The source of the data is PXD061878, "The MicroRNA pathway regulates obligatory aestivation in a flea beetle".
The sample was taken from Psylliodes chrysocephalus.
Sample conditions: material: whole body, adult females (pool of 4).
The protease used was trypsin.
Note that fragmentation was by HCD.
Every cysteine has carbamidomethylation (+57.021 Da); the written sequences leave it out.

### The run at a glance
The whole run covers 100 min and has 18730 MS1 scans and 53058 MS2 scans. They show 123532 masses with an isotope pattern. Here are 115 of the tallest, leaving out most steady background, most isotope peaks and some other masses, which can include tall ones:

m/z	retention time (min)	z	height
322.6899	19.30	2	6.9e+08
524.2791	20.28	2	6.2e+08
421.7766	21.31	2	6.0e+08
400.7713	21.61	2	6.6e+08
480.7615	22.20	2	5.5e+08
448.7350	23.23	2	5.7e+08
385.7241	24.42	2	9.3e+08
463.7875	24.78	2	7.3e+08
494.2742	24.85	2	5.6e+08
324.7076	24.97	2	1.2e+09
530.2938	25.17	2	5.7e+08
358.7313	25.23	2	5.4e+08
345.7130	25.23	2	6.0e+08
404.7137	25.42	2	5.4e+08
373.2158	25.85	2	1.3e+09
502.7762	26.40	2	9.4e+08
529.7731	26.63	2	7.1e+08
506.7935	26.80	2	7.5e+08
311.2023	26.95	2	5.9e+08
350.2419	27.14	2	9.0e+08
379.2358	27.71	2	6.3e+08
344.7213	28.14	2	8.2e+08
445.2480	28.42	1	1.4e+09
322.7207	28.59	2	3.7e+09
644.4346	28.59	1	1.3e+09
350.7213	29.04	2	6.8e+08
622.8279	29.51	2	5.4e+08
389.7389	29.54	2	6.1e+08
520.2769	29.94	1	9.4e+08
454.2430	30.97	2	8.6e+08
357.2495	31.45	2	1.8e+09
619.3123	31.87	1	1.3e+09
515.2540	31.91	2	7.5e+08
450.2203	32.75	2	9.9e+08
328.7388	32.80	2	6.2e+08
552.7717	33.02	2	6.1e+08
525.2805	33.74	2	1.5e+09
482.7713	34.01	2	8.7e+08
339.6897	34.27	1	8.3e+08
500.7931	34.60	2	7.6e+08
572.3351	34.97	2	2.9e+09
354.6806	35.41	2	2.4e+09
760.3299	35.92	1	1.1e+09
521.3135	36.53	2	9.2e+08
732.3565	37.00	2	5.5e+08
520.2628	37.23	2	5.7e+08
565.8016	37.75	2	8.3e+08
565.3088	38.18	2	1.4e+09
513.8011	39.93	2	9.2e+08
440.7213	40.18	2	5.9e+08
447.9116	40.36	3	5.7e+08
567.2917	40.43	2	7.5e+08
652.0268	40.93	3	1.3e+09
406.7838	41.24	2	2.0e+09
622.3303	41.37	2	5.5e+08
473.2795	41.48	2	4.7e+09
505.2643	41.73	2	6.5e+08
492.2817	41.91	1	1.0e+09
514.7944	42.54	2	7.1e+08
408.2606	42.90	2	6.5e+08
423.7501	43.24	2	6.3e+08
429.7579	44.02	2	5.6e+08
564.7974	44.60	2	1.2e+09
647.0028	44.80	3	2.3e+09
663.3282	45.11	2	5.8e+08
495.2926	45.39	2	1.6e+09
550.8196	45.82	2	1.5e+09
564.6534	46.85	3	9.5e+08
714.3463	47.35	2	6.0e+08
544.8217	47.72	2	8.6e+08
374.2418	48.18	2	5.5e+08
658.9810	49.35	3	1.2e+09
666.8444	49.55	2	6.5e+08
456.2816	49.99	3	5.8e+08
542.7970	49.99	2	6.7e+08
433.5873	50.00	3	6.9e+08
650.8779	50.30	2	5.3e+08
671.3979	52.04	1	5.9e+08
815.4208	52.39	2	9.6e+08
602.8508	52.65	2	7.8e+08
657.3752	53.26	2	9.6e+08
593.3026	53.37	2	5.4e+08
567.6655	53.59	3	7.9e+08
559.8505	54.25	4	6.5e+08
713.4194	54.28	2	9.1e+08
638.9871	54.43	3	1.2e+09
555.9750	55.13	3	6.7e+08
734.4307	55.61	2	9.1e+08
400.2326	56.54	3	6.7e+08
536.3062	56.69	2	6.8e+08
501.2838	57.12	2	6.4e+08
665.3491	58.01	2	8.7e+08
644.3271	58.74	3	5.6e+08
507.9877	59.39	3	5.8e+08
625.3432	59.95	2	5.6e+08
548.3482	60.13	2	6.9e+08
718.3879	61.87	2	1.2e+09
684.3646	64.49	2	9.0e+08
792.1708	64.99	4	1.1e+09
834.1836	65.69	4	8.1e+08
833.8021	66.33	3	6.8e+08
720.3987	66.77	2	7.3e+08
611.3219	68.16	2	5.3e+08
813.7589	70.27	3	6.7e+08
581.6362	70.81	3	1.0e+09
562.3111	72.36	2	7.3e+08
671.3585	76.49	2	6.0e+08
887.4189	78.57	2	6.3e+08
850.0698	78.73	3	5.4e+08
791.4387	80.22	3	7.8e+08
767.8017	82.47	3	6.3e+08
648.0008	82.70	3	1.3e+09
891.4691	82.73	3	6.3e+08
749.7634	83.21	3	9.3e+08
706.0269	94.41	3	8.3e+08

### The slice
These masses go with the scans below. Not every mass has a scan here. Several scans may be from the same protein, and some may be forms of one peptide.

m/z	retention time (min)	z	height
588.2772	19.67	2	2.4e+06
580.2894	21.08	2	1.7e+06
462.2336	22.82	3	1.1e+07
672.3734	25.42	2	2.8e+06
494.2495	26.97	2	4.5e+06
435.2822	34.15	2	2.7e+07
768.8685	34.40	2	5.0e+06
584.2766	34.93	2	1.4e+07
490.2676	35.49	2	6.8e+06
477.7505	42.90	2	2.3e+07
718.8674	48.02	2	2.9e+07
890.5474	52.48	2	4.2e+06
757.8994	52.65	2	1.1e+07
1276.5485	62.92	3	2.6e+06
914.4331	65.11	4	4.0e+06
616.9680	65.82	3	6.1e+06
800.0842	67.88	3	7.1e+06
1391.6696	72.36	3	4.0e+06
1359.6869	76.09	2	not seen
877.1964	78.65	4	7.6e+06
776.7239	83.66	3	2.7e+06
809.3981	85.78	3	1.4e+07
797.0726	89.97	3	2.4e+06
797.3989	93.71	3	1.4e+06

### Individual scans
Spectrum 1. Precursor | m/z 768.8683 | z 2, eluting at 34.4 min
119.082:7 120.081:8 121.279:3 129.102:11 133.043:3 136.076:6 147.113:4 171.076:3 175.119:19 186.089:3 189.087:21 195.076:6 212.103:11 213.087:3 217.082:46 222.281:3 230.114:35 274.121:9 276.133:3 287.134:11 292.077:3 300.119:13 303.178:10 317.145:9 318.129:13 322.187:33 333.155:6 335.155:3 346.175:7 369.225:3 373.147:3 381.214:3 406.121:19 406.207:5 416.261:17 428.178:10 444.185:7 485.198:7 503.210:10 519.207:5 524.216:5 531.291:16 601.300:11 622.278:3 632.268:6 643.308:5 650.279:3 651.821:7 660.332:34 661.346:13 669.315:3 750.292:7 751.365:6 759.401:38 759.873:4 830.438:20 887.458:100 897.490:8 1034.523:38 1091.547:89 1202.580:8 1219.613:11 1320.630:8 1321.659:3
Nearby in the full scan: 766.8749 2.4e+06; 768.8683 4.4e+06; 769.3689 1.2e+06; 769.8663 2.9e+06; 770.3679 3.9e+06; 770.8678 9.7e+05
Fragment matches: 120.081 [immonium F]; 175.119 [y1]; 186.089 [QG internal]; 189.087 [a2]; 212.103 [TQ-H2O internal]; 217.082 [b2]; 230.114 [TQ internal]; 276.133 [FGA internal]; 287.134 [TQG internal]; 300.119 [b3-H2O]; 303.178 [y2]; 318.129 [b3]; 333.155 [QGF internal]; 416.261 [y3]; 428.178 [b4-H2O]; 485.198 [b5-H2O]; 503.210 [b5]; 531.291 [y4]; 601.300 [y11-H2O^2]; 632.268 [b6-H2O]; 643.308 [y5-NH3]; 650.279 [b6]; 651.821 [y12-H2O^2]; 660.332 [y5]; 759.401 [y6]; 830.438 [y7]; 887.458 [y8]; 1034.523 [y9]; 1091.547 [y10]; 1202.580 [y11-NH3]; 1219.613 [y11]
Suggested sequence: SETQGFGAVEDIQR
Probability: 99%
Source protein: Peptidase C1A papain C-terminal domain-containing protein (PSYICH_LOCUS10349, A0A9P0D3G3)

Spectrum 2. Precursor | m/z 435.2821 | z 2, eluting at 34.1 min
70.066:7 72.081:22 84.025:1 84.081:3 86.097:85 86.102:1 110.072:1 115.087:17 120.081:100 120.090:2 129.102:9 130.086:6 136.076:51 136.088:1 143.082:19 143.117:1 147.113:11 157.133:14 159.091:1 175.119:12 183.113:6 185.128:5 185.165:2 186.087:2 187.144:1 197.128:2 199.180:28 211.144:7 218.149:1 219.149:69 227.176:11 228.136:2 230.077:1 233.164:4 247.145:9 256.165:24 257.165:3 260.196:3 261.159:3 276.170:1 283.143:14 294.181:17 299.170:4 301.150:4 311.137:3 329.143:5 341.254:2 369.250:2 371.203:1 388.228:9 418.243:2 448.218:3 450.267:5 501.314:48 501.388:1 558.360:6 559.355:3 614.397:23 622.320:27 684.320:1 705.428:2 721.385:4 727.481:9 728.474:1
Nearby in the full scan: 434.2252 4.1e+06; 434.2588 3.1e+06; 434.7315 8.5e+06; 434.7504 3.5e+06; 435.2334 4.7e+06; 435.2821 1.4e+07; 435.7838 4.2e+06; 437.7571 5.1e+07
Fragment matches: 72.081 [immonium V]; 86.097 [immonium L/I]; 115.087 [a2]; 143.082 [b2]; 175.119 [y1]; 256.165 [b3]; 341.254 [a4]; 369.250 [b4]; 371.203 [y3-NH3]; 388.228 [y3]; 501.314 [y4]; 614.397 [y5]; 727.481 [y6]
Suggested sequence: AALIINVR
Probability: 98%
Source protein: Fatty acyl-CoA reductase (PSYICH_LOCUS365, A0A9P0CFZ8)

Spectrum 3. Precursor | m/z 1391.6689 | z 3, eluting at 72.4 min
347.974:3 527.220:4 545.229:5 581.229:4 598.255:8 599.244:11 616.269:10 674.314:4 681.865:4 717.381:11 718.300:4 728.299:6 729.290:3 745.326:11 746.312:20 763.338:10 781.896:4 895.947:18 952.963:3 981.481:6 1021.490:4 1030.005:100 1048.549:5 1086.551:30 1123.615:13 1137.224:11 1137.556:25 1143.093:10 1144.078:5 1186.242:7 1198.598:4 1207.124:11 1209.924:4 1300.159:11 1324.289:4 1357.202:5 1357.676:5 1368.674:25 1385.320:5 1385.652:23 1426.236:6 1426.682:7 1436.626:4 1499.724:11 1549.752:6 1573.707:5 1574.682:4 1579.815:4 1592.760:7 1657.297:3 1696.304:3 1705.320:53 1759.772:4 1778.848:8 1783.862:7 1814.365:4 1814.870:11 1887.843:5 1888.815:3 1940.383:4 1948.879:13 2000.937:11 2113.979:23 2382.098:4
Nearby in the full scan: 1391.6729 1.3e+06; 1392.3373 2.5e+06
Fragment matches: none made
Suggested sequence: none found

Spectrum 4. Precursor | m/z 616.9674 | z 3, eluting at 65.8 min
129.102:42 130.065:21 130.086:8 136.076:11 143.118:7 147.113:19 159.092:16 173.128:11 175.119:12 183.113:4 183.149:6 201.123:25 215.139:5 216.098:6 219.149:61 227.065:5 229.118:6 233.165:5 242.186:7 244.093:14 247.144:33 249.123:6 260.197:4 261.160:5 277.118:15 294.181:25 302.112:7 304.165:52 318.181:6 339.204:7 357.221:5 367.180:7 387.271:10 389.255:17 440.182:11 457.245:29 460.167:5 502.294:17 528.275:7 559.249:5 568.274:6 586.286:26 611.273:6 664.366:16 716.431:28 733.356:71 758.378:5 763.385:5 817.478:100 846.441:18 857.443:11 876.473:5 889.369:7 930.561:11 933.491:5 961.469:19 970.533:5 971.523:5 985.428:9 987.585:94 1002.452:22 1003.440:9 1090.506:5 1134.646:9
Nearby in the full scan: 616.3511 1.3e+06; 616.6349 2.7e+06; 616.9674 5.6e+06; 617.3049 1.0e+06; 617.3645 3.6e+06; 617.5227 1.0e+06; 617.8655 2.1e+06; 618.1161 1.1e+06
Fragment matches: 129.102 [y1-H2O]; 130.086 [y1-NH3]; 136.076 [immonium Y]; 147.113 [y1]; 159.092 [immonium W]; 242.186 [b2]; 294.181 [y2]; 339.204 [b3-H2O]; 367.180 [y5^2]; 440.182 [FEY internal]; 457.245 [y3]; 460.167 [TNED internal]; 568.274 [y4-H2O]; 586.286 [y4]; 733.356 [y5]; 758.378 [b6]; 846.441 [y6]; 961.469 [y7]; 985.428 [b8-NH3]; 1002.452 [b8]; 1090.506 [y8]
Suggested sequence: IKDWTNEDIFEYFK with an M+1 precursor
Probability: 99%
Source protein: Fatty acyl-CoA reductase (PSYICH_LOCUS365, A0A9P0CFZ8)

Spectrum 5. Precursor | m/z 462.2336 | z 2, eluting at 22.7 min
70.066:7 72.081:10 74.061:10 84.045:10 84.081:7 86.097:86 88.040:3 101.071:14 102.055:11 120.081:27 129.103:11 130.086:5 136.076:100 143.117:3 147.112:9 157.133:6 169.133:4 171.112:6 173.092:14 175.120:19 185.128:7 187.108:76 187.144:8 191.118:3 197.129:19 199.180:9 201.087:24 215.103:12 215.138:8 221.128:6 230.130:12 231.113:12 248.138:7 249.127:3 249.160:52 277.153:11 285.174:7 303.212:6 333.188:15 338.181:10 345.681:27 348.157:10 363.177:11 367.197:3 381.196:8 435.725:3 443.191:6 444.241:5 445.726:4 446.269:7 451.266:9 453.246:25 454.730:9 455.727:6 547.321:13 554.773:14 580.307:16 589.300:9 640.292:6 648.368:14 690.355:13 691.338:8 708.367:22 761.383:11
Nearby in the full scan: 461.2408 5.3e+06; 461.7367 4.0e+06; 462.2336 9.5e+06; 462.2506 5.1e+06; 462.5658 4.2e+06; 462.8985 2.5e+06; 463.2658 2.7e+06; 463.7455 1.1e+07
Fragment matches: 72.081 [immonium V]; 84.045 [immonium E-H2O]; 86.097 [immonium L/I]; 88.040 [a1]; 101.071 [immonium Q]; 102.055 [immonium E]; 136.076 [immonium Y]; 175.120 [y1]; 187.108 [a2]; 215.103 [b2]; 249.160 [IY-CO internal]; 277.153 [IY internal]; 338.181 [y2]; 345.681 [y5-H2O^2]; 451.266 [y3]; 580.307 [y4]; 690.355 [y5-H2O]; 691.338 [y5-NH3]; 708.367 [y5]
Suggested sequence: DVQEIYR with an M+1 precursor
Probability: 90%
Source protein: RNA helicase (PSYICH_LOCUS13368, A0A9P0D8Z1)

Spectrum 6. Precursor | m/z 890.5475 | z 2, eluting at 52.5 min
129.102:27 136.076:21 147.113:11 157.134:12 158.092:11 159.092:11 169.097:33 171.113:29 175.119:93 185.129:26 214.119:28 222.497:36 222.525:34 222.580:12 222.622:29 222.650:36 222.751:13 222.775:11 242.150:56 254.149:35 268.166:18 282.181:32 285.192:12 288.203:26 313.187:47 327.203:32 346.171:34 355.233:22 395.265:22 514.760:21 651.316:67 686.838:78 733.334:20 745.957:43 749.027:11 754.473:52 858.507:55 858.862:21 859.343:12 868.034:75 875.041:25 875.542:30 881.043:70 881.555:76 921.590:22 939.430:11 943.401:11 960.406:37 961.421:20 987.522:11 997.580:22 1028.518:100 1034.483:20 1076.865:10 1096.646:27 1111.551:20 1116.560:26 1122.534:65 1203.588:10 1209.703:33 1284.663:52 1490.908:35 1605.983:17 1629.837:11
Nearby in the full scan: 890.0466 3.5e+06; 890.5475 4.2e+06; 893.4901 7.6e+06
Fragment matches: 158.092 [y1-NH3]; 175.119 [y1]; 254.149 [b3-H2O]; 282.181 [IPA internal]; 346.171 [y3-NH3]; 395.265 [IPAI internal]; 745.957 [y14-NH3^2]; 754.473 [y14^2]; 858.507 [y8]; 881.043 [prec-H2O^2]; 921.590 [b9]; 997.580 [y9-NH3]; 1096.646 [y10-NH3]; 1490.908 [y14-NH3]
Suggested sequence: GTIPAIIVRPSVVISTR with an M+1 precursor
Probability: 60%
Other possibilities: anything else (40%)
Source protein: Fatty acyl-CoA reductase (PSYICH_LOCUS365, A0A9P0CFZ8), if the peptide is right

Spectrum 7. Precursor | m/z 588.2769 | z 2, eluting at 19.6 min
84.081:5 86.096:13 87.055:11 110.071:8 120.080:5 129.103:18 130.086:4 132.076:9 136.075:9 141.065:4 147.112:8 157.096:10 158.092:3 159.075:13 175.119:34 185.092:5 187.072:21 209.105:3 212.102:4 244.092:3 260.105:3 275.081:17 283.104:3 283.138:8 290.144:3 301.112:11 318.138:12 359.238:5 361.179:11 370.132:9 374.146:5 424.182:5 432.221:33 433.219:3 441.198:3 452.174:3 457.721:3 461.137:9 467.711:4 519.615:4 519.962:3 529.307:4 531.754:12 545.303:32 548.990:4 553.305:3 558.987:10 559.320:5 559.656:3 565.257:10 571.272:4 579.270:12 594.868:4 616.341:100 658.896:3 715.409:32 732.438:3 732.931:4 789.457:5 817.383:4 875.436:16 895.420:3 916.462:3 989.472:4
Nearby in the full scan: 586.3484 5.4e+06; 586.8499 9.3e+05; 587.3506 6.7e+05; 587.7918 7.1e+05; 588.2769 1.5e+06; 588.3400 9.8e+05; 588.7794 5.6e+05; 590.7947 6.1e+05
Fragment matches: 86.096 [immonium L/I]; 87.055 [immonium N]; 158.092 [y1-NH3]; 159.075 [a2]; 175.119 [y1]; 187.072 [b2]; 244.092 [EN internal]; 260.105 [CV internal]; 275.081 [NC internal]; 283.104 [b3-H2O]; 290.144 [y2]; 301.112 [b3]; 361.179 [y3]; 374.146 [NCV internal]; 432.221 [y4]; 461.137 [b4]; 545.303 [y5]; 579.270 [prec-H2O^2]; 616.341 [y6]; 715.409 [y7]; 875.436 [y8]; 989.472 [y9]
Suggested sequence: GENCVAIAADR
Probability: 99%
Source protein: Proteasome subunit beta (PSYICH_LOCUS8273, A0A9P0GF49)

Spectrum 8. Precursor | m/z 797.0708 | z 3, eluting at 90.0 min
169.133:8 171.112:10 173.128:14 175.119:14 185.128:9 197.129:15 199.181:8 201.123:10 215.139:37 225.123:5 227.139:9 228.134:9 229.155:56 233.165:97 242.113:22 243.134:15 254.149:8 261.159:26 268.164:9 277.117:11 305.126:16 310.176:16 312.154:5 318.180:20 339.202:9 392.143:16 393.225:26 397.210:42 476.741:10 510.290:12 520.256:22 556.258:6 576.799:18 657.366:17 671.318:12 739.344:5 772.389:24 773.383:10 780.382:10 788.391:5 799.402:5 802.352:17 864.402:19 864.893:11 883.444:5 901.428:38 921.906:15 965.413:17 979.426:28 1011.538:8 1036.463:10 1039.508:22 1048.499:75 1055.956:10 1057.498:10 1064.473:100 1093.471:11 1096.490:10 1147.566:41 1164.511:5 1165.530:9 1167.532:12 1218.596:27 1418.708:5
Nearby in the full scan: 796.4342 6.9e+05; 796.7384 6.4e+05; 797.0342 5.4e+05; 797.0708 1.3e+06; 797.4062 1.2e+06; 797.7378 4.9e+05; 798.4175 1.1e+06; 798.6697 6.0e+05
Fragment matches: 215.139 [a2]; 225.123 [b2-H2O]; 243.134 [b2]; 254.149 [GPV internal]; 310.176 [y2]; 312.154 [b3-H2O]; 318.180 [AVF internal]; 392.143 [FED internal]; 397.210 [y3]; 510.290 [y4]; 657.366 [y5]; 772.389 [y6]; 780.382 [b8-H2O]; 901.428 [y7]; 1039.508 [b11-H2O]; 1048.499 [y8]; 1057.498 [b11]; 1147.566 [y9]; 1218.596 [y10]; 1418.708 [y12]
Suggested sequence: EISTNGPVTASLAVFEDFLSYK with an M+1 precursor
Probability: 98%
Source protein: Peptidase C1A papain C-terminal domain-containing protein (PSYICH_LOCUS10349, A0A9P0D3G3)

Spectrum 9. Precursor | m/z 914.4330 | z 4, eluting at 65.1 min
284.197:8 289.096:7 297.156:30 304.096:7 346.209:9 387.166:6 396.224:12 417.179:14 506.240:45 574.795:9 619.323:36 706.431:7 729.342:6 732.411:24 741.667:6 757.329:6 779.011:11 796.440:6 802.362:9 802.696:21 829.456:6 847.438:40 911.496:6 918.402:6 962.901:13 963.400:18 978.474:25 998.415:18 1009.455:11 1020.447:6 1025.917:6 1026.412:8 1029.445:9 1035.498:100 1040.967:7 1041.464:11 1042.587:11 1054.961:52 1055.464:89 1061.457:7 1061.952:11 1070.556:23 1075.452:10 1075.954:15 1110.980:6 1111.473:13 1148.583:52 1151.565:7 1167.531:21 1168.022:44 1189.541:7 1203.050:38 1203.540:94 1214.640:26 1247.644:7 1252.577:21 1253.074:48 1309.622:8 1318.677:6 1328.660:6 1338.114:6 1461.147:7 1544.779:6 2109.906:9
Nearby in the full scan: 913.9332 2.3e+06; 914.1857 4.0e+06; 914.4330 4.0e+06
Fragment matches: 284.197 [b3]; 289.096 [CQ internal]; 297.156 [PQA internal]; 304.096 [GMD internal]; 346.209 [y3]; 396.224 [PQAV internal]; 417.179 [IGMD internal]; 506.240 [y4]; 574.795 [y10^2]; 619.323 [y5]; 732.411 [y6]; 802.362 [b21^3]; 802.696 [b21^3 M+1]; 847.438 [y7]; 918.402 [b16^2]; 978.474 [y8]; 998.415 [b17^2]; 1029.445 [b9]; 1035.498 [y9]; 1054.961 [b18^2]; 1055.464 [b18^2 M+1]; 1148.583 [y10]; 1167.531 [b20^2]; 1203.050 [b21^2]; 1247.644 [y11]; 1252.577 [b22^2]; 1253.074 [b22^2 M+1]; 1318.677 [y12]
Suggested sequence: AIVDCGFEHPSEVQHECIPQAVIGMDILCQAK with an M+3 precursor
Probability: 60%
Other possibilities: AIVDCGFEHPSEVQHECIPQ[Deamidated]AVIGMDILCQAK with an M+2 precursor (30%)
Source protein: RNA helicase (PSYICH_LOCUS13368, A0A9P0D8Z1)

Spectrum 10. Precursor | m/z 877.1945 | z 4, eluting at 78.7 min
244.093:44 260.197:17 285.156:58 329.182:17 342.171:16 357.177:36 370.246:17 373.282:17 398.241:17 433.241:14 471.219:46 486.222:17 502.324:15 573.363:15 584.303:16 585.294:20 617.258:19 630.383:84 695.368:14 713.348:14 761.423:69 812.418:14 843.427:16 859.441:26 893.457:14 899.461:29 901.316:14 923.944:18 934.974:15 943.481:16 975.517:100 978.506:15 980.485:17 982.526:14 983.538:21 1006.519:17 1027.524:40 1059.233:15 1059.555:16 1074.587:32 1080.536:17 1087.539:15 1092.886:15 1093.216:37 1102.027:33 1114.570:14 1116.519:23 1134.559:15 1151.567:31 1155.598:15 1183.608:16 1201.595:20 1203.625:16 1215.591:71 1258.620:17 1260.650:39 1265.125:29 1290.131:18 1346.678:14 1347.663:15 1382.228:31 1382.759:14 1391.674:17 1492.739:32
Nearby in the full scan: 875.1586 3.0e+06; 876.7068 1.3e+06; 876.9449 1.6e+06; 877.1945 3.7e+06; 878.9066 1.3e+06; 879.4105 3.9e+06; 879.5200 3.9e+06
Fragment matches: 244.093 [NE internal]; 260.197 [y2]; 357.177 [INE internal]; 373.282 [y3]; 398.241 [VLNA internal]; 471.219 [b4]; 486.222 [NEIE internal]; 502.324 [y4]; 573.363 [y5]; 584.303 [b5]; 630.383 [y6]; 713.348 [b6]; 761.423 [y7]; 812.418 [b7]; 975.517 [y9]; 1006.519 [b18^2]; 1074.587 [y10]; 1092.886 [y30^3]; 1093.216 [y30^3 M+1]; 1203.625 [y11]; 1215.591 [b22^2]; 1260.650 [y12]; 1265.125 [b23^2]; 1290.131 [y24^2]; 1346.678 [y25^2]; 1492.739 [y14]
Suggested sequence: NINEIEVLNAAQHDIHTVTMGEVVDMGAELIK with an M+2 precursor
Probability: 99%
Source protein: Fatty acyl-CoA reductase (PSYICH_LOCUS365, A0A9P0CFZ8)

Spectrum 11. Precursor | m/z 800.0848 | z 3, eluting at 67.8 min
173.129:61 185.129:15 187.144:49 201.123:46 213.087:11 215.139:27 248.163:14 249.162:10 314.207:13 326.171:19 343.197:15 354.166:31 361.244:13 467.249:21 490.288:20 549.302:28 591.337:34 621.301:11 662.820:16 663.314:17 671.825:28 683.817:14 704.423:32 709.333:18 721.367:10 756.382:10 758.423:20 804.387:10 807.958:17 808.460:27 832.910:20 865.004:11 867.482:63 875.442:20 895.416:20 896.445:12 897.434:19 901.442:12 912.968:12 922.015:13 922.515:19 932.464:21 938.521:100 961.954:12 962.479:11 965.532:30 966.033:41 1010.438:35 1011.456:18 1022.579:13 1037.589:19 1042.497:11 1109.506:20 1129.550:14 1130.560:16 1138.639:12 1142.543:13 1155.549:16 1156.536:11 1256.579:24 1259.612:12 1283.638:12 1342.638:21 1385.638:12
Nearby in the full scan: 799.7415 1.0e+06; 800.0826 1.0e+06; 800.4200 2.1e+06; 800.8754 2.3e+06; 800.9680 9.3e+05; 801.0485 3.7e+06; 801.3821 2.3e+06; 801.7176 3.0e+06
Fragment matches: 173.129 [a2]; 187.144 [LT-CO internal]; 201.123 [b2]; 215.139 [LT internal]; 248.163 [y2]; 314.207 [b3]; 361.244 [y3]; 490.288 [y4]; 591.337 [y5]; 621.301 [b11-H2O^2]; 671.825 [b12-H2O^2]; 704.423 [y6]; 721.367 [b13-H2O^2]; 867.482 [y7]; 875.442 [b7]; 932.464 [b8]; 938.521 [y8]; 1037.589 [y9]; 1130.560 [b10]; 1138.639 [y10]; 1259.612 [b11]; 1342.638 [b12-H2O]
Suggested sequence: SIIFHYNGPTETVAYLTEITK with an M+1 precursor
Probability: 99%
Source protein: Beta-hexosaminidase (PSYICH_LOCUS6176, A0A9P0CNC5)

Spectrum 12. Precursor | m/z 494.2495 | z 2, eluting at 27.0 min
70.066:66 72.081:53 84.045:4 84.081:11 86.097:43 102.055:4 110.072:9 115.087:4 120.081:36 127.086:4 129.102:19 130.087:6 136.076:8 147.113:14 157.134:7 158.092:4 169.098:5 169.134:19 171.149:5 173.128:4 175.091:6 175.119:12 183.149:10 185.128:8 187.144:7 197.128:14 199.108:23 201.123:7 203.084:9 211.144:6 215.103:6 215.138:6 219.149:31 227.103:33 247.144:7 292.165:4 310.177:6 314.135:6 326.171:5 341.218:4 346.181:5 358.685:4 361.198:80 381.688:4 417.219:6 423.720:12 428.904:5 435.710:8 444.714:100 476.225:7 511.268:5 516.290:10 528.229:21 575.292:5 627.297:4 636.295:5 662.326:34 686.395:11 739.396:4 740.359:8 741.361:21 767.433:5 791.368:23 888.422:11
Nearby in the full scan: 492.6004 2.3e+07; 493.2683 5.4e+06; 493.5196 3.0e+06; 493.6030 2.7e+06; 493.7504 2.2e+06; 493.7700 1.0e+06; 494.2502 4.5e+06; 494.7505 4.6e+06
Fragment matches: 70.066 [immonium P]; 72.081 [immonium V]; 84.045 [immonium E-H2O]; 102.055 [immonium E]; 158.092 [y1-NH3]; 169.134 [a2]; 175.119 [y1]; 197.128 [b2]; 199.108 [PE-CO internal]; 215.103 [VD internal]; 227.103 [PE internal]; 314.135 [PES internal]; 326.171 [b3]; 361.198 [y2]; 435.710 [y7-H2O^2]; 444.714 [y7^2]; 476.225 [y3]; 528.229 [PESVD internal]; 575.292 [y4]; 627.297 [b6]; 662.326 [y5]; 791.368 [y6]; 888.422 [y7]
Suggested sequence: VPESVDWR
Probability: 99%
Source protein: Uncharacterized protein (PSYICH_LOCUS10786, A0A9P0D5G2)
Apparently also in the isolation window: AMVGIVAGGGR, 2+, precursor 494.27. Ions: 203.084 [b2]; 346.181 [y4]; 417.219 [y5]; 516.290 [y6]; 686.395 [y8]

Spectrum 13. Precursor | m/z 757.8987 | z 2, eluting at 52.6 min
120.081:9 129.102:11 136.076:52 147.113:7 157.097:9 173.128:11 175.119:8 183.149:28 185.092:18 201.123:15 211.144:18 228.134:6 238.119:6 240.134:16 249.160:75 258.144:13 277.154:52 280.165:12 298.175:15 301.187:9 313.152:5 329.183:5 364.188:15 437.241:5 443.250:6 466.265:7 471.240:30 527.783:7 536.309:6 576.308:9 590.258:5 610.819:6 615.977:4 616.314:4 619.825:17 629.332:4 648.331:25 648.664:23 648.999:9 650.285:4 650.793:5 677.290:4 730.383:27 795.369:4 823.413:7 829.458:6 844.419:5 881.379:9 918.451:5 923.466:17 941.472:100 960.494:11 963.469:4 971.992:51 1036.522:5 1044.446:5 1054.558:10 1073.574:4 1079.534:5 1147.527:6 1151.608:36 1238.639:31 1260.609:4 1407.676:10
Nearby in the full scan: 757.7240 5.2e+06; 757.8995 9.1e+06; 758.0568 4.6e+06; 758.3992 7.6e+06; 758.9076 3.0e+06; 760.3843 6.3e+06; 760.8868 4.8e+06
Fragment matches: 120.081 [immonium F]; 129.102 [y1-H2O]; 136.076 [immonium Y]; 147.113 [y1]; 157.097 [SP-CO internal]; 183.149 [PL-CO internal]; 185.092 [SP internal]; 201.123 [y2-NH3]; 211.144 [PL internal]; 249.160 [a2]; 277.154 [b2]; 280.165 [LSP-H2O internal]; 298.175 [LSP internal]; 313.152 [PNT internal]; 364.188 [b3]; 466.265 [y4]; 471.240 [y8^2]; 527.783 [y9^2]; 576.308 [y10^2]; 610.819 [y11-H2O^2]; 619.825 [y11^2]; 629.332 [y5]; 730.383 [y6]; 844.419 [y7]; 923.466 [y8-H2O]; 941.472 [y8]; 1054.558 [y9]; 1151.608 [y10]; 1238.639 [y11]
Suggested sequence: YLSPLPNTYTFAK
Probability: 99%
Source protein: Fatty acyl-CoA reductase (PSYICH_LOCUS365, A0A9P0CFZ8)
Apparently also in the isolation window: ISGAPPELVFLNDKEEEVER, 3+, precursor 757.72. Ions: 175.119 [y1]; 258.144 [b3]; 329.183 [b4]; 918.451 [y7]; 1147.527 [y9]; 1260.609 [y10]; 1407.676 [y11]

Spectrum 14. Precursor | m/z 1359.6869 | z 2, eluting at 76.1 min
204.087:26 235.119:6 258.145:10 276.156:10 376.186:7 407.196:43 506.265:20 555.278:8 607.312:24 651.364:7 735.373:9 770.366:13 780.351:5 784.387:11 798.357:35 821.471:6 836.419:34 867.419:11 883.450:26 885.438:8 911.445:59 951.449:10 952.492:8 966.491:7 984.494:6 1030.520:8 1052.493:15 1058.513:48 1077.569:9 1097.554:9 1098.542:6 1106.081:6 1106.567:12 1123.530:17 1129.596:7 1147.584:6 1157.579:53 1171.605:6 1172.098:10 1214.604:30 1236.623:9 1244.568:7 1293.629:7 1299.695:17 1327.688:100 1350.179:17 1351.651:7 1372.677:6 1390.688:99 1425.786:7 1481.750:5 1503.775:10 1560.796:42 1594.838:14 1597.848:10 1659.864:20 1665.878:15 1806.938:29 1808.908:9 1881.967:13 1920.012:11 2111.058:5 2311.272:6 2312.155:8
Fragment matches: 235.119 [PH internal]; 258.145 [y2-H2O]; 276.156 [y2]; 376.186 [b3]; 407.196 [y3]; 506.265 [y4]; 555.278 [PGLATD internal]; 607.312 [y5]; 651.364 [PHLFVG internal]; 735.373 [y6]; 770.366 [a7]; 780.351 [b7-H2O]; 798.357 [b7]; 836.419 [y7]; 883.450 [a8]; 911.445 [b8]; 951.449 [y8]; 1030.520 [a9]; 1052.493 [y9]; 1058.513 [b9]; 1077.569 [y20^2]; 1097.554 [b21-H2O^2]; 1106.081 [y21^2]; 1106.567 [b21^2]; 1123.530 [y10]; 1147.584 [b22-NH3^2]; 1157.579 [b10]; 1171.605 [y22^2]; 1172.098 [y22^2 M+1]; 1214.604 [b11]; 1236.623 [y11]; 1293.629 [y12]; 1299.695 [a12]; 1327.688 [b12]; 1350.179 [prec-H2O^2]; 1372.677 [y13-H2O]; 1390.688 [y13]; 1481.750 [b14]; 1503.775 [y14]; 1560.796 [y15]; 1594.838 [b15]; 1659.864 [y16]; 1665.878 [b16]; 1806.938 [y17]; 1881.967 [b18]; 1920.012 [y18]; 2111.058 [b20]
Suggested sequence: VFEMGPHLFVGLPGLATDTQTVMEK with an M+1 precursor
Probability: 99%
Source protein: Proteasome subunit beta (PSYICH_LOCUS8273, A0A9P0GF49)

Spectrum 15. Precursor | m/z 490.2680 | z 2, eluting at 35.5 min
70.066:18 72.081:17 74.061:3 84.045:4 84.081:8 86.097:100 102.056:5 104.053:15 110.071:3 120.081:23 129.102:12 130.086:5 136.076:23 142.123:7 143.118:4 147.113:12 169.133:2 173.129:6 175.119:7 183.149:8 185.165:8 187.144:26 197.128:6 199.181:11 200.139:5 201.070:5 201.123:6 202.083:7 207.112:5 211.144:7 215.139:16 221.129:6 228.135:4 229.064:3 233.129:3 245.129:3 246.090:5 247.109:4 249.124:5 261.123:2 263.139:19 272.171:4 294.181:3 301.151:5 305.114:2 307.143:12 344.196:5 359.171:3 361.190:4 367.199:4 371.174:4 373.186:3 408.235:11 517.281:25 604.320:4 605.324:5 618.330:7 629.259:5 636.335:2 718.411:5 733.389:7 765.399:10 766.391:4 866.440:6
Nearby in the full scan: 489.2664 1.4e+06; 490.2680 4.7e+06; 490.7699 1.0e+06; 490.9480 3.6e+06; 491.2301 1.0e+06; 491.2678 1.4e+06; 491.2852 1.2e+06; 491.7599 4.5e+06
Fragment matches: 70.066 [immonium P]; 74.061 [immonium T]; 84.081 [immonium K-NH3]; 86.097 [immonium L/I]; 120.081 [immonium F]; 129.102 [y1-H2O]; 130.086 [y1-NH3]; 147.113 [y1]; 183.149 [PL-CO internal]; 187.144 [a2]; 197.128 [b2-H2O]; 211.144 [PL internal]; 215.139 [b2]; 221.129 [TF-CO internal]; 249.124 [TF internal]; 301.151 [y5-NH3^2]; 307.143 [y2]; 344.196 [b3-H2O]; 371.174 [PLC internal]; 517.281 [y4]; 618.330 [y5]; 765.399 [y6]; 866.440 [y7]
Suggested sequence: ITFTPLCK
Probability: 99%
Source protein: Beta-hexosaminidase (PSYICH_LOCUS6176, A0A9P0CNC5)

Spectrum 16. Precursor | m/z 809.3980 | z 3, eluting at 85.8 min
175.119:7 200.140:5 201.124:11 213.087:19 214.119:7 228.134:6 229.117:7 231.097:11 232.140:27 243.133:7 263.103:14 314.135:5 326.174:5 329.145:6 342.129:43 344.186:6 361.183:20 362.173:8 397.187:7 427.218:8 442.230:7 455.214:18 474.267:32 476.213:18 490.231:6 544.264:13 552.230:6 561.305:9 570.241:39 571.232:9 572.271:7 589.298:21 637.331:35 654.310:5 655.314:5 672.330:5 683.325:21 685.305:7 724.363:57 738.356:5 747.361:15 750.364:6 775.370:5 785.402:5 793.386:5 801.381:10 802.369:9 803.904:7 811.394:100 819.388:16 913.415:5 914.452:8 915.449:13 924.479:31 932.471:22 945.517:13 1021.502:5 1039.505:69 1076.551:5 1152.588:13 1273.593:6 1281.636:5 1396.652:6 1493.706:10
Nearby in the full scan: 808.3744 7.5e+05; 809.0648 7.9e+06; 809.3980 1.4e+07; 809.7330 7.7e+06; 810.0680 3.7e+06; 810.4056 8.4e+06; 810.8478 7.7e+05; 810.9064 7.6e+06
Fragment matches: 175.119 [y1]; 200.140 [NI-CO internal]; 201.124 [LS internal]; 213.087 [PD internal]; 214.119 [VN internal]; 228.134 [NI internal]; 229.117 [ID internal]; 231.097 [TE internal]; 232.140 [y2]; 243.133 [EL internal]; 263.103 [b2]; 329.145 [DVN internal]; 342.129 [PDE internal]; 361.183 [y3]; 362.173 [b3]; 442.230 [DVNI internal]; 455.214 [ELPD internal]; 474.267 [y4]; 476.213 [b4]; 561.305 [a5]; 570.241 [PDEID internal]; 572.271 [b5-NH3]; 589.298 [b5]; 637.331 [y5]; 672.330 [b6-H2O]; 683.325 [PDEIDL internal]; 724.363 [y6]; 738.356 [y13-H2O^2]; 747.361 [y13^2]; 793.386 [y7-H2O]; 801.381 [b7-H2O]; 802.369 [b7-NH3]; 803.904 [y14^2]; 811.394 [y7]; 819.388 [b7]; 915.449 [b8-NH3]; 924.479 [y8]; 932.471 [b8]; 1021.502 [y9-H2O]; 1039.505 [y9]; 1152.588 [y10]; 1273.593 [b11]; 1281.636 [y11]; 1396.652 [y12]; 1493.706 [y13]
Suggested sequence: FDVNITELPDEIDLSSYIEGR with an M+1 precursor
Probability: 99%
Source protein: RNA helicase (PSYICH_LOCUS13368, A0A9P0D8Z1)

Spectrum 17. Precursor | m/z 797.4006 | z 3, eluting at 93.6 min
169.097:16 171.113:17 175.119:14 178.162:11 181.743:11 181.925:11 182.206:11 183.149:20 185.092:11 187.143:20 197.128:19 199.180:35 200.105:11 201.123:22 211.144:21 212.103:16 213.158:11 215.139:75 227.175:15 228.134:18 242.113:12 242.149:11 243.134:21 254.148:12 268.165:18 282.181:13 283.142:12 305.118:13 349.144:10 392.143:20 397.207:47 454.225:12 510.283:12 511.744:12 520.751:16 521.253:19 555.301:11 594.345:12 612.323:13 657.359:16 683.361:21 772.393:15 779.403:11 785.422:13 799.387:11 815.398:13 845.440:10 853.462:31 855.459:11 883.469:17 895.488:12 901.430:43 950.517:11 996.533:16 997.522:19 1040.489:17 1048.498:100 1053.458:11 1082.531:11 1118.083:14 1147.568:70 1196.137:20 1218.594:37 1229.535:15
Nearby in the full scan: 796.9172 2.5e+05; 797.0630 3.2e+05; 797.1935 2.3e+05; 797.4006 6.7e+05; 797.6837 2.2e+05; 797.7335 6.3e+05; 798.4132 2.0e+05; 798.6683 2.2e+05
Fragment matches: 215.139 [a2]; 243.134 [b2]; 254.148 [GPV internal]; 392.143 [FED internal]; 397.207 [y3]; 657.359 [y5]; 772.393 [y6]; 799.387 [b8]; 845.440 [y15^2]; 901.430 [y7]; 1040.489 [b11-H2O]; 1048.498 [y8]; 1147.568 [y9]; 1218.594 [y10]
Suggested sequence: EISTN[Deamidated]GPVTASLAVFEDFLSYK with an M+1 precursor
Probability: 90%
Source protein: Peptidase C1A papain C-terminal domain-containing protein (PSYICH_LOCUS10349, A0A9P0D3G3)

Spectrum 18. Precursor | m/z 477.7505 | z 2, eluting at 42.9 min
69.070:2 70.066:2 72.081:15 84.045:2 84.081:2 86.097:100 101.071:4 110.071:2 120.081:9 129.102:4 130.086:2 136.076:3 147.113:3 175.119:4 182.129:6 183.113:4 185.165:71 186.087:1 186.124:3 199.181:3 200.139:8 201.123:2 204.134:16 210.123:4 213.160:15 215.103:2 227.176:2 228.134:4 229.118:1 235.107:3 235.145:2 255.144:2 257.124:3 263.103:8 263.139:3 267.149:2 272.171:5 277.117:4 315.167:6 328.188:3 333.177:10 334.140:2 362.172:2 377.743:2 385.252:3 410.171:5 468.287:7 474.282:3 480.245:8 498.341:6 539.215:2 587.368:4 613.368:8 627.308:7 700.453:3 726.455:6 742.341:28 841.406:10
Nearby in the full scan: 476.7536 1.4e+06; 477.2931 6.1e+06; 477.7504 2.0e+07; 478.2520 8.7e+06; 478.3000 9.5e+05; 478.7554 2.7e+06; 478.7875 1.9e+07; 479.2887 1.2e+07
Fragment matches: 72.081 [immonium V]; 84.045 [immonium E-H2O]; 84.081 [immonium K-NH3]; 86.097 [immonium L/I]; 120.081 [immonium F]; 129.102 [y1-H2O]; 130.086 [y1-NH3]; 147.113 [y1]; 185.165 [a2]; 186.124 [y2-H2O]; 204.134 [y2]; 213.160 [b2]; 215.103 [VD internal]; 235.107 [DF-CO internal]; 263.103 [DF internal]; 277.117 [FE internal]; 315.167 [y3-H2O]; 328.188 [b3]; 333.177 [y3]; 334.140 [FEG internal]; 362.172 [VDF internal]; 410.171 [DFF internal]; 480.245 [y4]; 539.215 [DFFE internal]; 627.308 [y5]; 742.341 [y6]; 841.406 [y7]
Suggested sequence: IVDFFEGK
Probability: 99%
Source protein: Fatty acyl-CoA reductase (PSYICH_LOCUS365, A0A9P0CFZ8)

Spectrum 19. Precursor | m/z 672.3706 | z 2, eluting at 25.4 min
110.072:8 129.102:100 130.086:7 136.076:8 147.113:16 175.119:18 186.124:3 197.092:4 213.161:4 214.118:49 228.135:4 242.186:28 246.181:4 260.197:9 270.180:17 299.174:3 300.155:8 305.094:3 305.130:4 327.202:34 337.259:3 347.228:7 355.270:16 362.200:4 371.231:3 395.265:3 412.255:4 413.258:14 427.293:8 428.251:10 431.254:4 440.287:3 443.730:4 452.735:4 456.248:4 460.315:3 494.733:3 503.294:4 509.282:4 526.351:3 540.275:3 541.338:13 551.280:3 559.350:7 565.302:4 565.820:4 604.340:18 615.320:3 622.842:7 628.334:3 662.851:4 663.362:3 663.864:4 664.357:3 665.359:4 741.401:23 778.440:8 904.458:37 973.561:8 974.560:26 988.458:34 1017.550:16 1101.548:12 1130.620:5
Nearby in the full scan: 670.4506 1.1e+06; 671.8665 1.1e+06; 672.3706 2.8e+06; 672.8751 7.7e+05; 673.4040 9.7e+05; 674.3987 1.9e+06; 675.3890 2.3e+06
Fragment matches: 110.072 [immonium H]; 136.076 [immonium Y]; 175.119 [y1]; 186.124 [a2]; 197.092 [b2-NH3]; 214.118 [b2]; 327.202 [b3]; 440.287 [b4]; 443.730 [y8-H2O^2]; 452.735 [y8^2]; 503.294 [y5]; 509.282 [y9^2]; 565.820 [y10^2]; 604.340 [y6]; 622.842 [y11^2]; 663.864 [prec-NH3^2]; 741.401 [y7]; 904.458 [y8]; 1017.550 [y9]
Suggested sequence: VNIIYHTAASVR
Probability: 90%
Source protein: Fatty acyl-CoA reductase (PSYICH_LOCUS365, A0A9P0CFZ8)

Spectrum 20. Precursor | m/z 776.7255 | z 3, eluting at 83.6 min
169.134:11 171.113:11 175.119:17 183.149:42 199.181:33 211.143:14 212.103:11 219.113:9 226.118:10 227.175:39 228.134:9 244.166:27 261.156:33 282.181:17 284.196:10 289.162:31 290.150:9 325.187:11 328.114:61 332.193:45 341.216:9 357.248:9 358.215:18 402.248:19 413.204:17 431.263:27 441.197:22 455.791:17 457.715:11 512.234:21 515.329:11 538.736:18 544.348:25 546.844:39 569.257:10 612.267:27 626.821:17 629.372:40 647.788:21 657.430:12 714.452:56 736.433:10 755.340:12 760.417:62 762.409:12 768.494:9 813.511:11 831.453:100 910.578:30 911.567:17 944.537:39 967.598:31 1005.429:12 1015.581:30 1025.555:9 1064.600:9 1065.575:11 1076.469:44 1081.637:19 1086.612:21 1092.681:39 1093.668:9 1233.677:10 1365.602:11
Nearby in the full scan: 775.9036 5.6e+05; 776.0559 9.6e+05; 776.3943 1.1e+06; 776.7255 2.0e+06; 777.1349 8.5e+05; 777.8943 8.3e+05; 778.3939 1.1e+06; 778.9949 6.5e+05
Fragment matches: 228.134 [VAG internal]; 261.156 [y3]; 282.181 [PIA internal]; 284.196 [GLL internal]; 328.114 [b3]; 332.193 [y4]; 341.216 [LVAG internal]; 413.204 [a4]; 431.263 [y5]; 441.197 [b4]; 455.791 [y10^2]; 512.234 [b5]; 544.348 [y6]; 569.257 [b6]; 657.430 [y7]; 714.452 [y8]; 755.340 [b7]; 813.511 [y9]; 910.578 [y10]; 967.598 [y11]; 1064.600 [y12-NH3]; 1081.637 [y12]
Suggested sequence: DDPIAGWNDNFNGPVGLLVAGGK with an M+2 precursor
Probability: 95%
Source protein: Fatty acyl-CoA reductase (PSYICH_LOCUS365, A0A9P0CFZ8)

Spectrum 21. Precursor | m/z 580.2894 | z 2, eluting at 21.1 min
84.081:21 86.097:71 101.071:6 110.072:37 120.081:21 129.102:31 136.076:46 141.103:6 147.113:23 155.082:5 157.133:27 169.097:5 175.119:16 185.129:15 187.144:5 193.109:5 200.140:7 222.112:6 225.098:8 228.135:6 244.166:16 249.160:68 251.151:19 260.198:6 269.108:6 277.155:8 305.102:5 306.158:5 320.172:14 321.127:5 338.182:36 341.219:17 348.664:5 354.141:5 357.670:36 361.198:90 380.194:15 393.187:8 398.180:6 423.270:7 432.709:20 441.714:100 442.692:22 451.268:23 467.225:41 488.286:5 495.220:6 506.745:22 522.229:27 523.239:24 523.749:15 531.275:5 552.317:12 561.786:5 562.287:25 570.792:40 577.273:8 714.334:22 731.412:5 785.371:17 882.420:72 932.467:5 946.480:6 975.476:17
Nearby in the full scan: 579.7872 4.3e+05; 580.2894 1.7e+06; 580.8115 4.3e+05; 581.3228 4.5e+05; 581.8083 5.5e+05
Fragment matches: 86.097 [immonium L/I]; 110.072 [immonium H]; 136.076 [immonium Y]; 141.103 [PA-CO internal]; 169.097 [PA internal]; 175.119 [y1]; 249.160 [a2]; 277.155 [b2]; 306.158 [PAH internal]; 348.664 [y5-H2O^2]; 354.141 [HTD internal]; 357.670 [y5^2]; 361.198 [y2]; 393.187 [y6^2]; 432.709 [y7-H2O^2]; 441.714 [y7^2]; 522.229 [PAHTD internal]; 577.273 [y4]; 714.334 [y5]; 785.371 [y6]; 882.420 [y7]
Suggested sequence: IYPAHTDWR with an M+1 precursor
Probability: 99%
Source protein: Fatty acyl-CoA reductase (PSYICH_LOCUS365, A0A9P0CFZ8)

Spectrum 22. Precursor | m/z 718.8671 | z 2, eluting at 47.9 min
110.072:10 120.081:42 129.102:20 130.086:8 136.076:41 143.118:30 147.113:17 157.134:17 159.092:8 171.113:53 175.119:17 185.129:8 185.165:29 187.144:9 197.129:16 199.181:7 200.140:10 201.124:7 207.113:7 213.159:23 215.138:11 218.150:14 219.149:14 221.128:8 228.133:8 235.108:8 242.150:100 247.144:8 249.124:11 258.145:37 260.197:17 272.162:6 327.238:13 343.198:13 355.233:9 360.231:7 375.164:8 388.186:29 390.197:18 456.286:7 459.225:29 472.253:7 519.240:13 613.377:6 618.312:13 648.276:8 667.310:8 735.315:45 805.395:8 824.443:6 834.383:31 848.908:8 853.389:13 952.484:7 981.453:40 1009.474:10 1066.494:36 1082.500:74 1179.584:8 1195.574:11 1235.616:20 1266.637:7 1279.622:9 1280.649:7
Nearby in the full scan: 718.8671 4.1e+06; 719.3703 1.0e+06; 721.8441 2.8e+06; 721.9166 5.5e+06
Fragment matches: 120.081 [immonium F]; 129.102 [y1-H2O]; 130.086 [y1-NH3]; 143.118 [a2]; 147.113 [y1]; 157.134 [LA-CO internal]; 171.113 [b2]; 185.129 [LA internal]; 187.144 [IT-CO internal]; 197.129 [IT-H2O internal]; 200.140 [y2-H2O]; 201.124 [y2-NH3]; 215.138 [IT internal]; 218.150 [y2]; 219.149 [FV-CO internal]; 221.128 [TF-CO internal]; 242.150 [b3]; 247.144 [FV internal]; 249.124 [TF internal]; 327.238 [a4]; 355.233 [b4]; 390.197 [y4]; 456.286 [b5]; 519.240 [y5]; 735.315 [y7]; 834.383 [y8]; 981.453 [y9]; 1082.500 [y10]; 1195.574 [y11]
Suggested sequence: GLAITFVSEEGDAK
Probability: 99%
Source protein: RNA helicase (PSYICH_LOCUS13368, A0A9P0D8Z1)

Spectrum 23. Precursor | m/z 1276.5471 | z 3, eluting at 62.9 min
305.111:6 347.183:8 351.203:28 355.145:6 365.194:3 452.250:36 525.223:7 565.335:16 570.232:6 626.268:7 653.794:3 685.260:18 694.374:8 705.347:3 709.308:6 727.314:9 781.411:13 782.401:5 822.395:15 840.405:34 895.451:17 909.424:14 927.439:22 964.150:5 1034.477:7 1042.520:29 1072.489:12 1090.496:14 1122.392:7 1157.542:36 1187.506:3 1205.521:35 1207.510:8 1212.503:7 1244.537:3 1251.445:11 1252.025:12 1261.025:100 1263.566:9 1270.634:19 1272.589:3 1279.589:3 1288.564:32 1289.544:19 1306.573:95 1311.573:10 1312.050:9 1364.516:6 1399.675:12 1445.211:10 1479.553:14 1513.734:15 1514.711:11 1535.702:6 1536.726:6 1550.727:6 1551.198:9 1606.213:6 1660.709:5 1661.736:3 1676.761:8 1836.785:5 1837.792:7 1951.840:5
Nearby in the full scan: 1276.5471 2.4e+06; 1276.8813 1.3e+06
Fragment matches: 347.183 [b3-H2O]; 351.203 [y3]; 355.145 [PPC internal]; 365.194 [b3]; 452.250 [y4]; 525.223 [b4]; 565.335 [y5]; 570.232 [PPCSQ internal]; 626.268 [b5]; 653.794 [b11^2]; 685.260 [PPCSQD internal]; 694.374 [y6]; 709.308 [b6-H2O]; 727.314 [b6]; 781.411 [y7]; 822.395 [b7-H2O]; 840.405 [b7]; 895.451 [y8]; 909.424 [b8-H2O]; 927.439 [b8]; 1042.520 [y9]; 1072.489 [b9-H2O]; 1090.496 [b9]; 1157.542 [y10]; 1187.506 [b10-H2O]; 1205.521 [b10]; 1212.503 [y20^2]; 1252.025 [y21-H2O^2]; 1261.025 [y21^2]; 1270.634 [y11]; 1288.564 [b11-H2O]; 1289.544 [b11-NH3]; 1306.573 [b11]; 1311.573 [y22^2]; 1399.675 [y12]; 1513.734 [y13]; 1660.709 [b14]; 1676.761 [y14]; 1836.785 [y15]; 1837.792 [y15 M+1]; 1951.840 [y16]
Suggested sequence: HVQCTTLSYDTPPCSQDCYNELDFNSELTFGK with an M+1 precursor
Probability: 99%
Source protein: Peptidase C1A papain C-terminal domain-containing protein (PSYICH_LOCUS10349, A0A9P0D3G3)

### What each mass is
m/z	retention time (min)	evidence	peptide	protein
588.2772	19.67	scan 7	GENCVAIAADR	Proteasome subunit beta (A0A9P0GF49)
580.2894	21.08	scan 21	IYPAHTDWR with an M+1 precursor	Fatty acyl-CoA reductase (A0A9P0CFZ8)
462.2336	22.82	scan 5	DVQEIYR with an M+1 precursor	RNA helicase (A0A9P0D8Z1)
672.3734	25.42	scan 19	VNIIYHTAASVR	Fatty acyl-CoA reductase (A0A9P0CFZ8)
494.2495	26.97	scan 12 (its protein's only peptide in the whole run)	VPESVDWR	Uncharacterized protein (A0A9P0D5G2) (rests on one peptide)
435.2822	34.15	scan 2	AALIINVR	Fatty acyl-CoA reductase (A0A9P0CFZ8)
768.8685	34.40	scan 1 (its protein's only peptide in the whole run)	SETQGFGAVEDIQR	Peptidase C1A papain C-terminal domain-containing protein (A0A9P0D3G3) (rests on one peptide)
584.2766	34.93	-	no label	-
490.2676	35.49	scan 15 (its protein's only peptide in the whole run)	ITFTPLCK	Beta-hexosaminidase (A0A9P0CNC5) (rests on one peptide)
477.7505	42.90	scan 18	IVDFFEGK	Fatty acyl-CoA reductase (A0A9P0CFZ8)
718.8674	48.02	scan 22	GLAITFVSEEGDAK	RNA helicase (A0A9P0D8Z1)
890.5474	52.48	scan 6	GTIPAIIVRPSVVISTR with an M+1 precursor (uncertain)	Fatty acyl-CoA reductase (A0A9P0CFZ8), if the peptide is right
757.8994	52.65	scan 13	YLSPLPNTYTFAK	Fatty acyl-CoA reductase (A0A9P0CFZ8)
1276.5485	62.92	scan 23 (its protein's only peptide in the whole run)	HVQCTTLSYDTPPCSQDCYNELDFNSELTFGK with an M+1 precursor	Peptidase C1A papain C-terminal domain-containing protein (A0A9P0D3G3) (rests on one peptide)
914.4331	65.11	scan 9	AIVDCGFEHPSEVQHECIPQAVIGMDILCQAK with an M+3 precursor (uncertain)	RNA helicase (A0A9P0D8Z1)
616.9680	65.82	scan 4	IKDWTNEDIFEYFK with an M+1 precursor	Fatty acyl-CoA reductase (A0A9P0CFZ8)
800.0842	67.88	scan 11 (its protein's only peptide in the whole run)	SIIFHYNGPTETVAYLTEITK with an M+1 precursor	Beta-hexosaminidase (A0A9P0CNC5) (rests on one peptide)
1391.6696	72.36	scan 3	no label	-
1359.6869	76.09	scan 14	VFEMGPHLFVGLPGLATDTQTVMEK with an M+1 precursor	Proteasome subunit beta (A0A9P0GF49)
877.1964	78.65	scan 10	NINEIEVLNAAQHDIHTVTMGEVVDMGAELIK with an M+2 precursor	Fatty acyl-CoA reductase (A0A9P0CFZ8)
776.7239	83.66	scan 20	DDPIAGWNDNFNGPVGLLVAGGK with an M+2 precursor	Fatty acyl-CoA reductase (A0A9P0CFZ8)
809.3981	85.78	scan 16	FDVNITELPDEIDLSSYIEGR with an M+1 precursor	RNA helicase (A0A9P0D8Z1)
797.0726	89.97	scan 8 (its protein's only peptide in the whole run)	EISTNGPVTASLAVFEDFLSYK with an M+1 precursor	Peptidase C1A papain C-terminal domain-containing protein (A0A9P0D3G3) (rests on one peptide)
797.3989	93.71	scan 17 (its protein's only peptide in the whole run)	EISTN[Deamidated]GPVTASLAVFEDFLSYK with an M+1 precursor	Peptidase C1A papain C-terminal domain-containing protein (A0A9P0D3G3) (rests on one peptide)

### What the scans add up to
- Scans 1, 8, 17 and 23: 3 peptides of Peptidase C1A papain C-terminal domain-containing protein (PSYICH_LOCUS10349, A0A9P0D3G3). These scans cover residues 195-262 of its 331 residues.
- Scans 2, 4, 10, 13, 18, 19, 20 and 21: 8 peptides of Fatty acyl-CoA reductase (PSYICH_LOCUS365, A0A9P0CFZ8). These scans cover residues 3-10, 104-115, 122-129, 166-174, 195-207, 237-259, 297-328 and 427-440 of its 508 residues. Scan 6 may belong here too.
- Scans 5, 9, 16 and 22: 4 peptides of RNA helicase (PSYICH_LOCUS13368, A0A9P0D8Z1). These scans cover residues 57-88, 208-214, 383-396 and 405-425 of its 425 residues.
- Scans 7 and 14: 2 peptides of Proteasome subunit beta (PSYICH_LOCUS8273, A0A9P0GF49). These scans cover residues 16-26 and 42-66 of its 205 residues.
- Scans 11 and 15: 2 peptides of Beta-hexosaminidase (PSYICH_LOCUS6176, A0A9P0CNC5). These scans cover residues 79-99 and 122-129 of its 582 residues.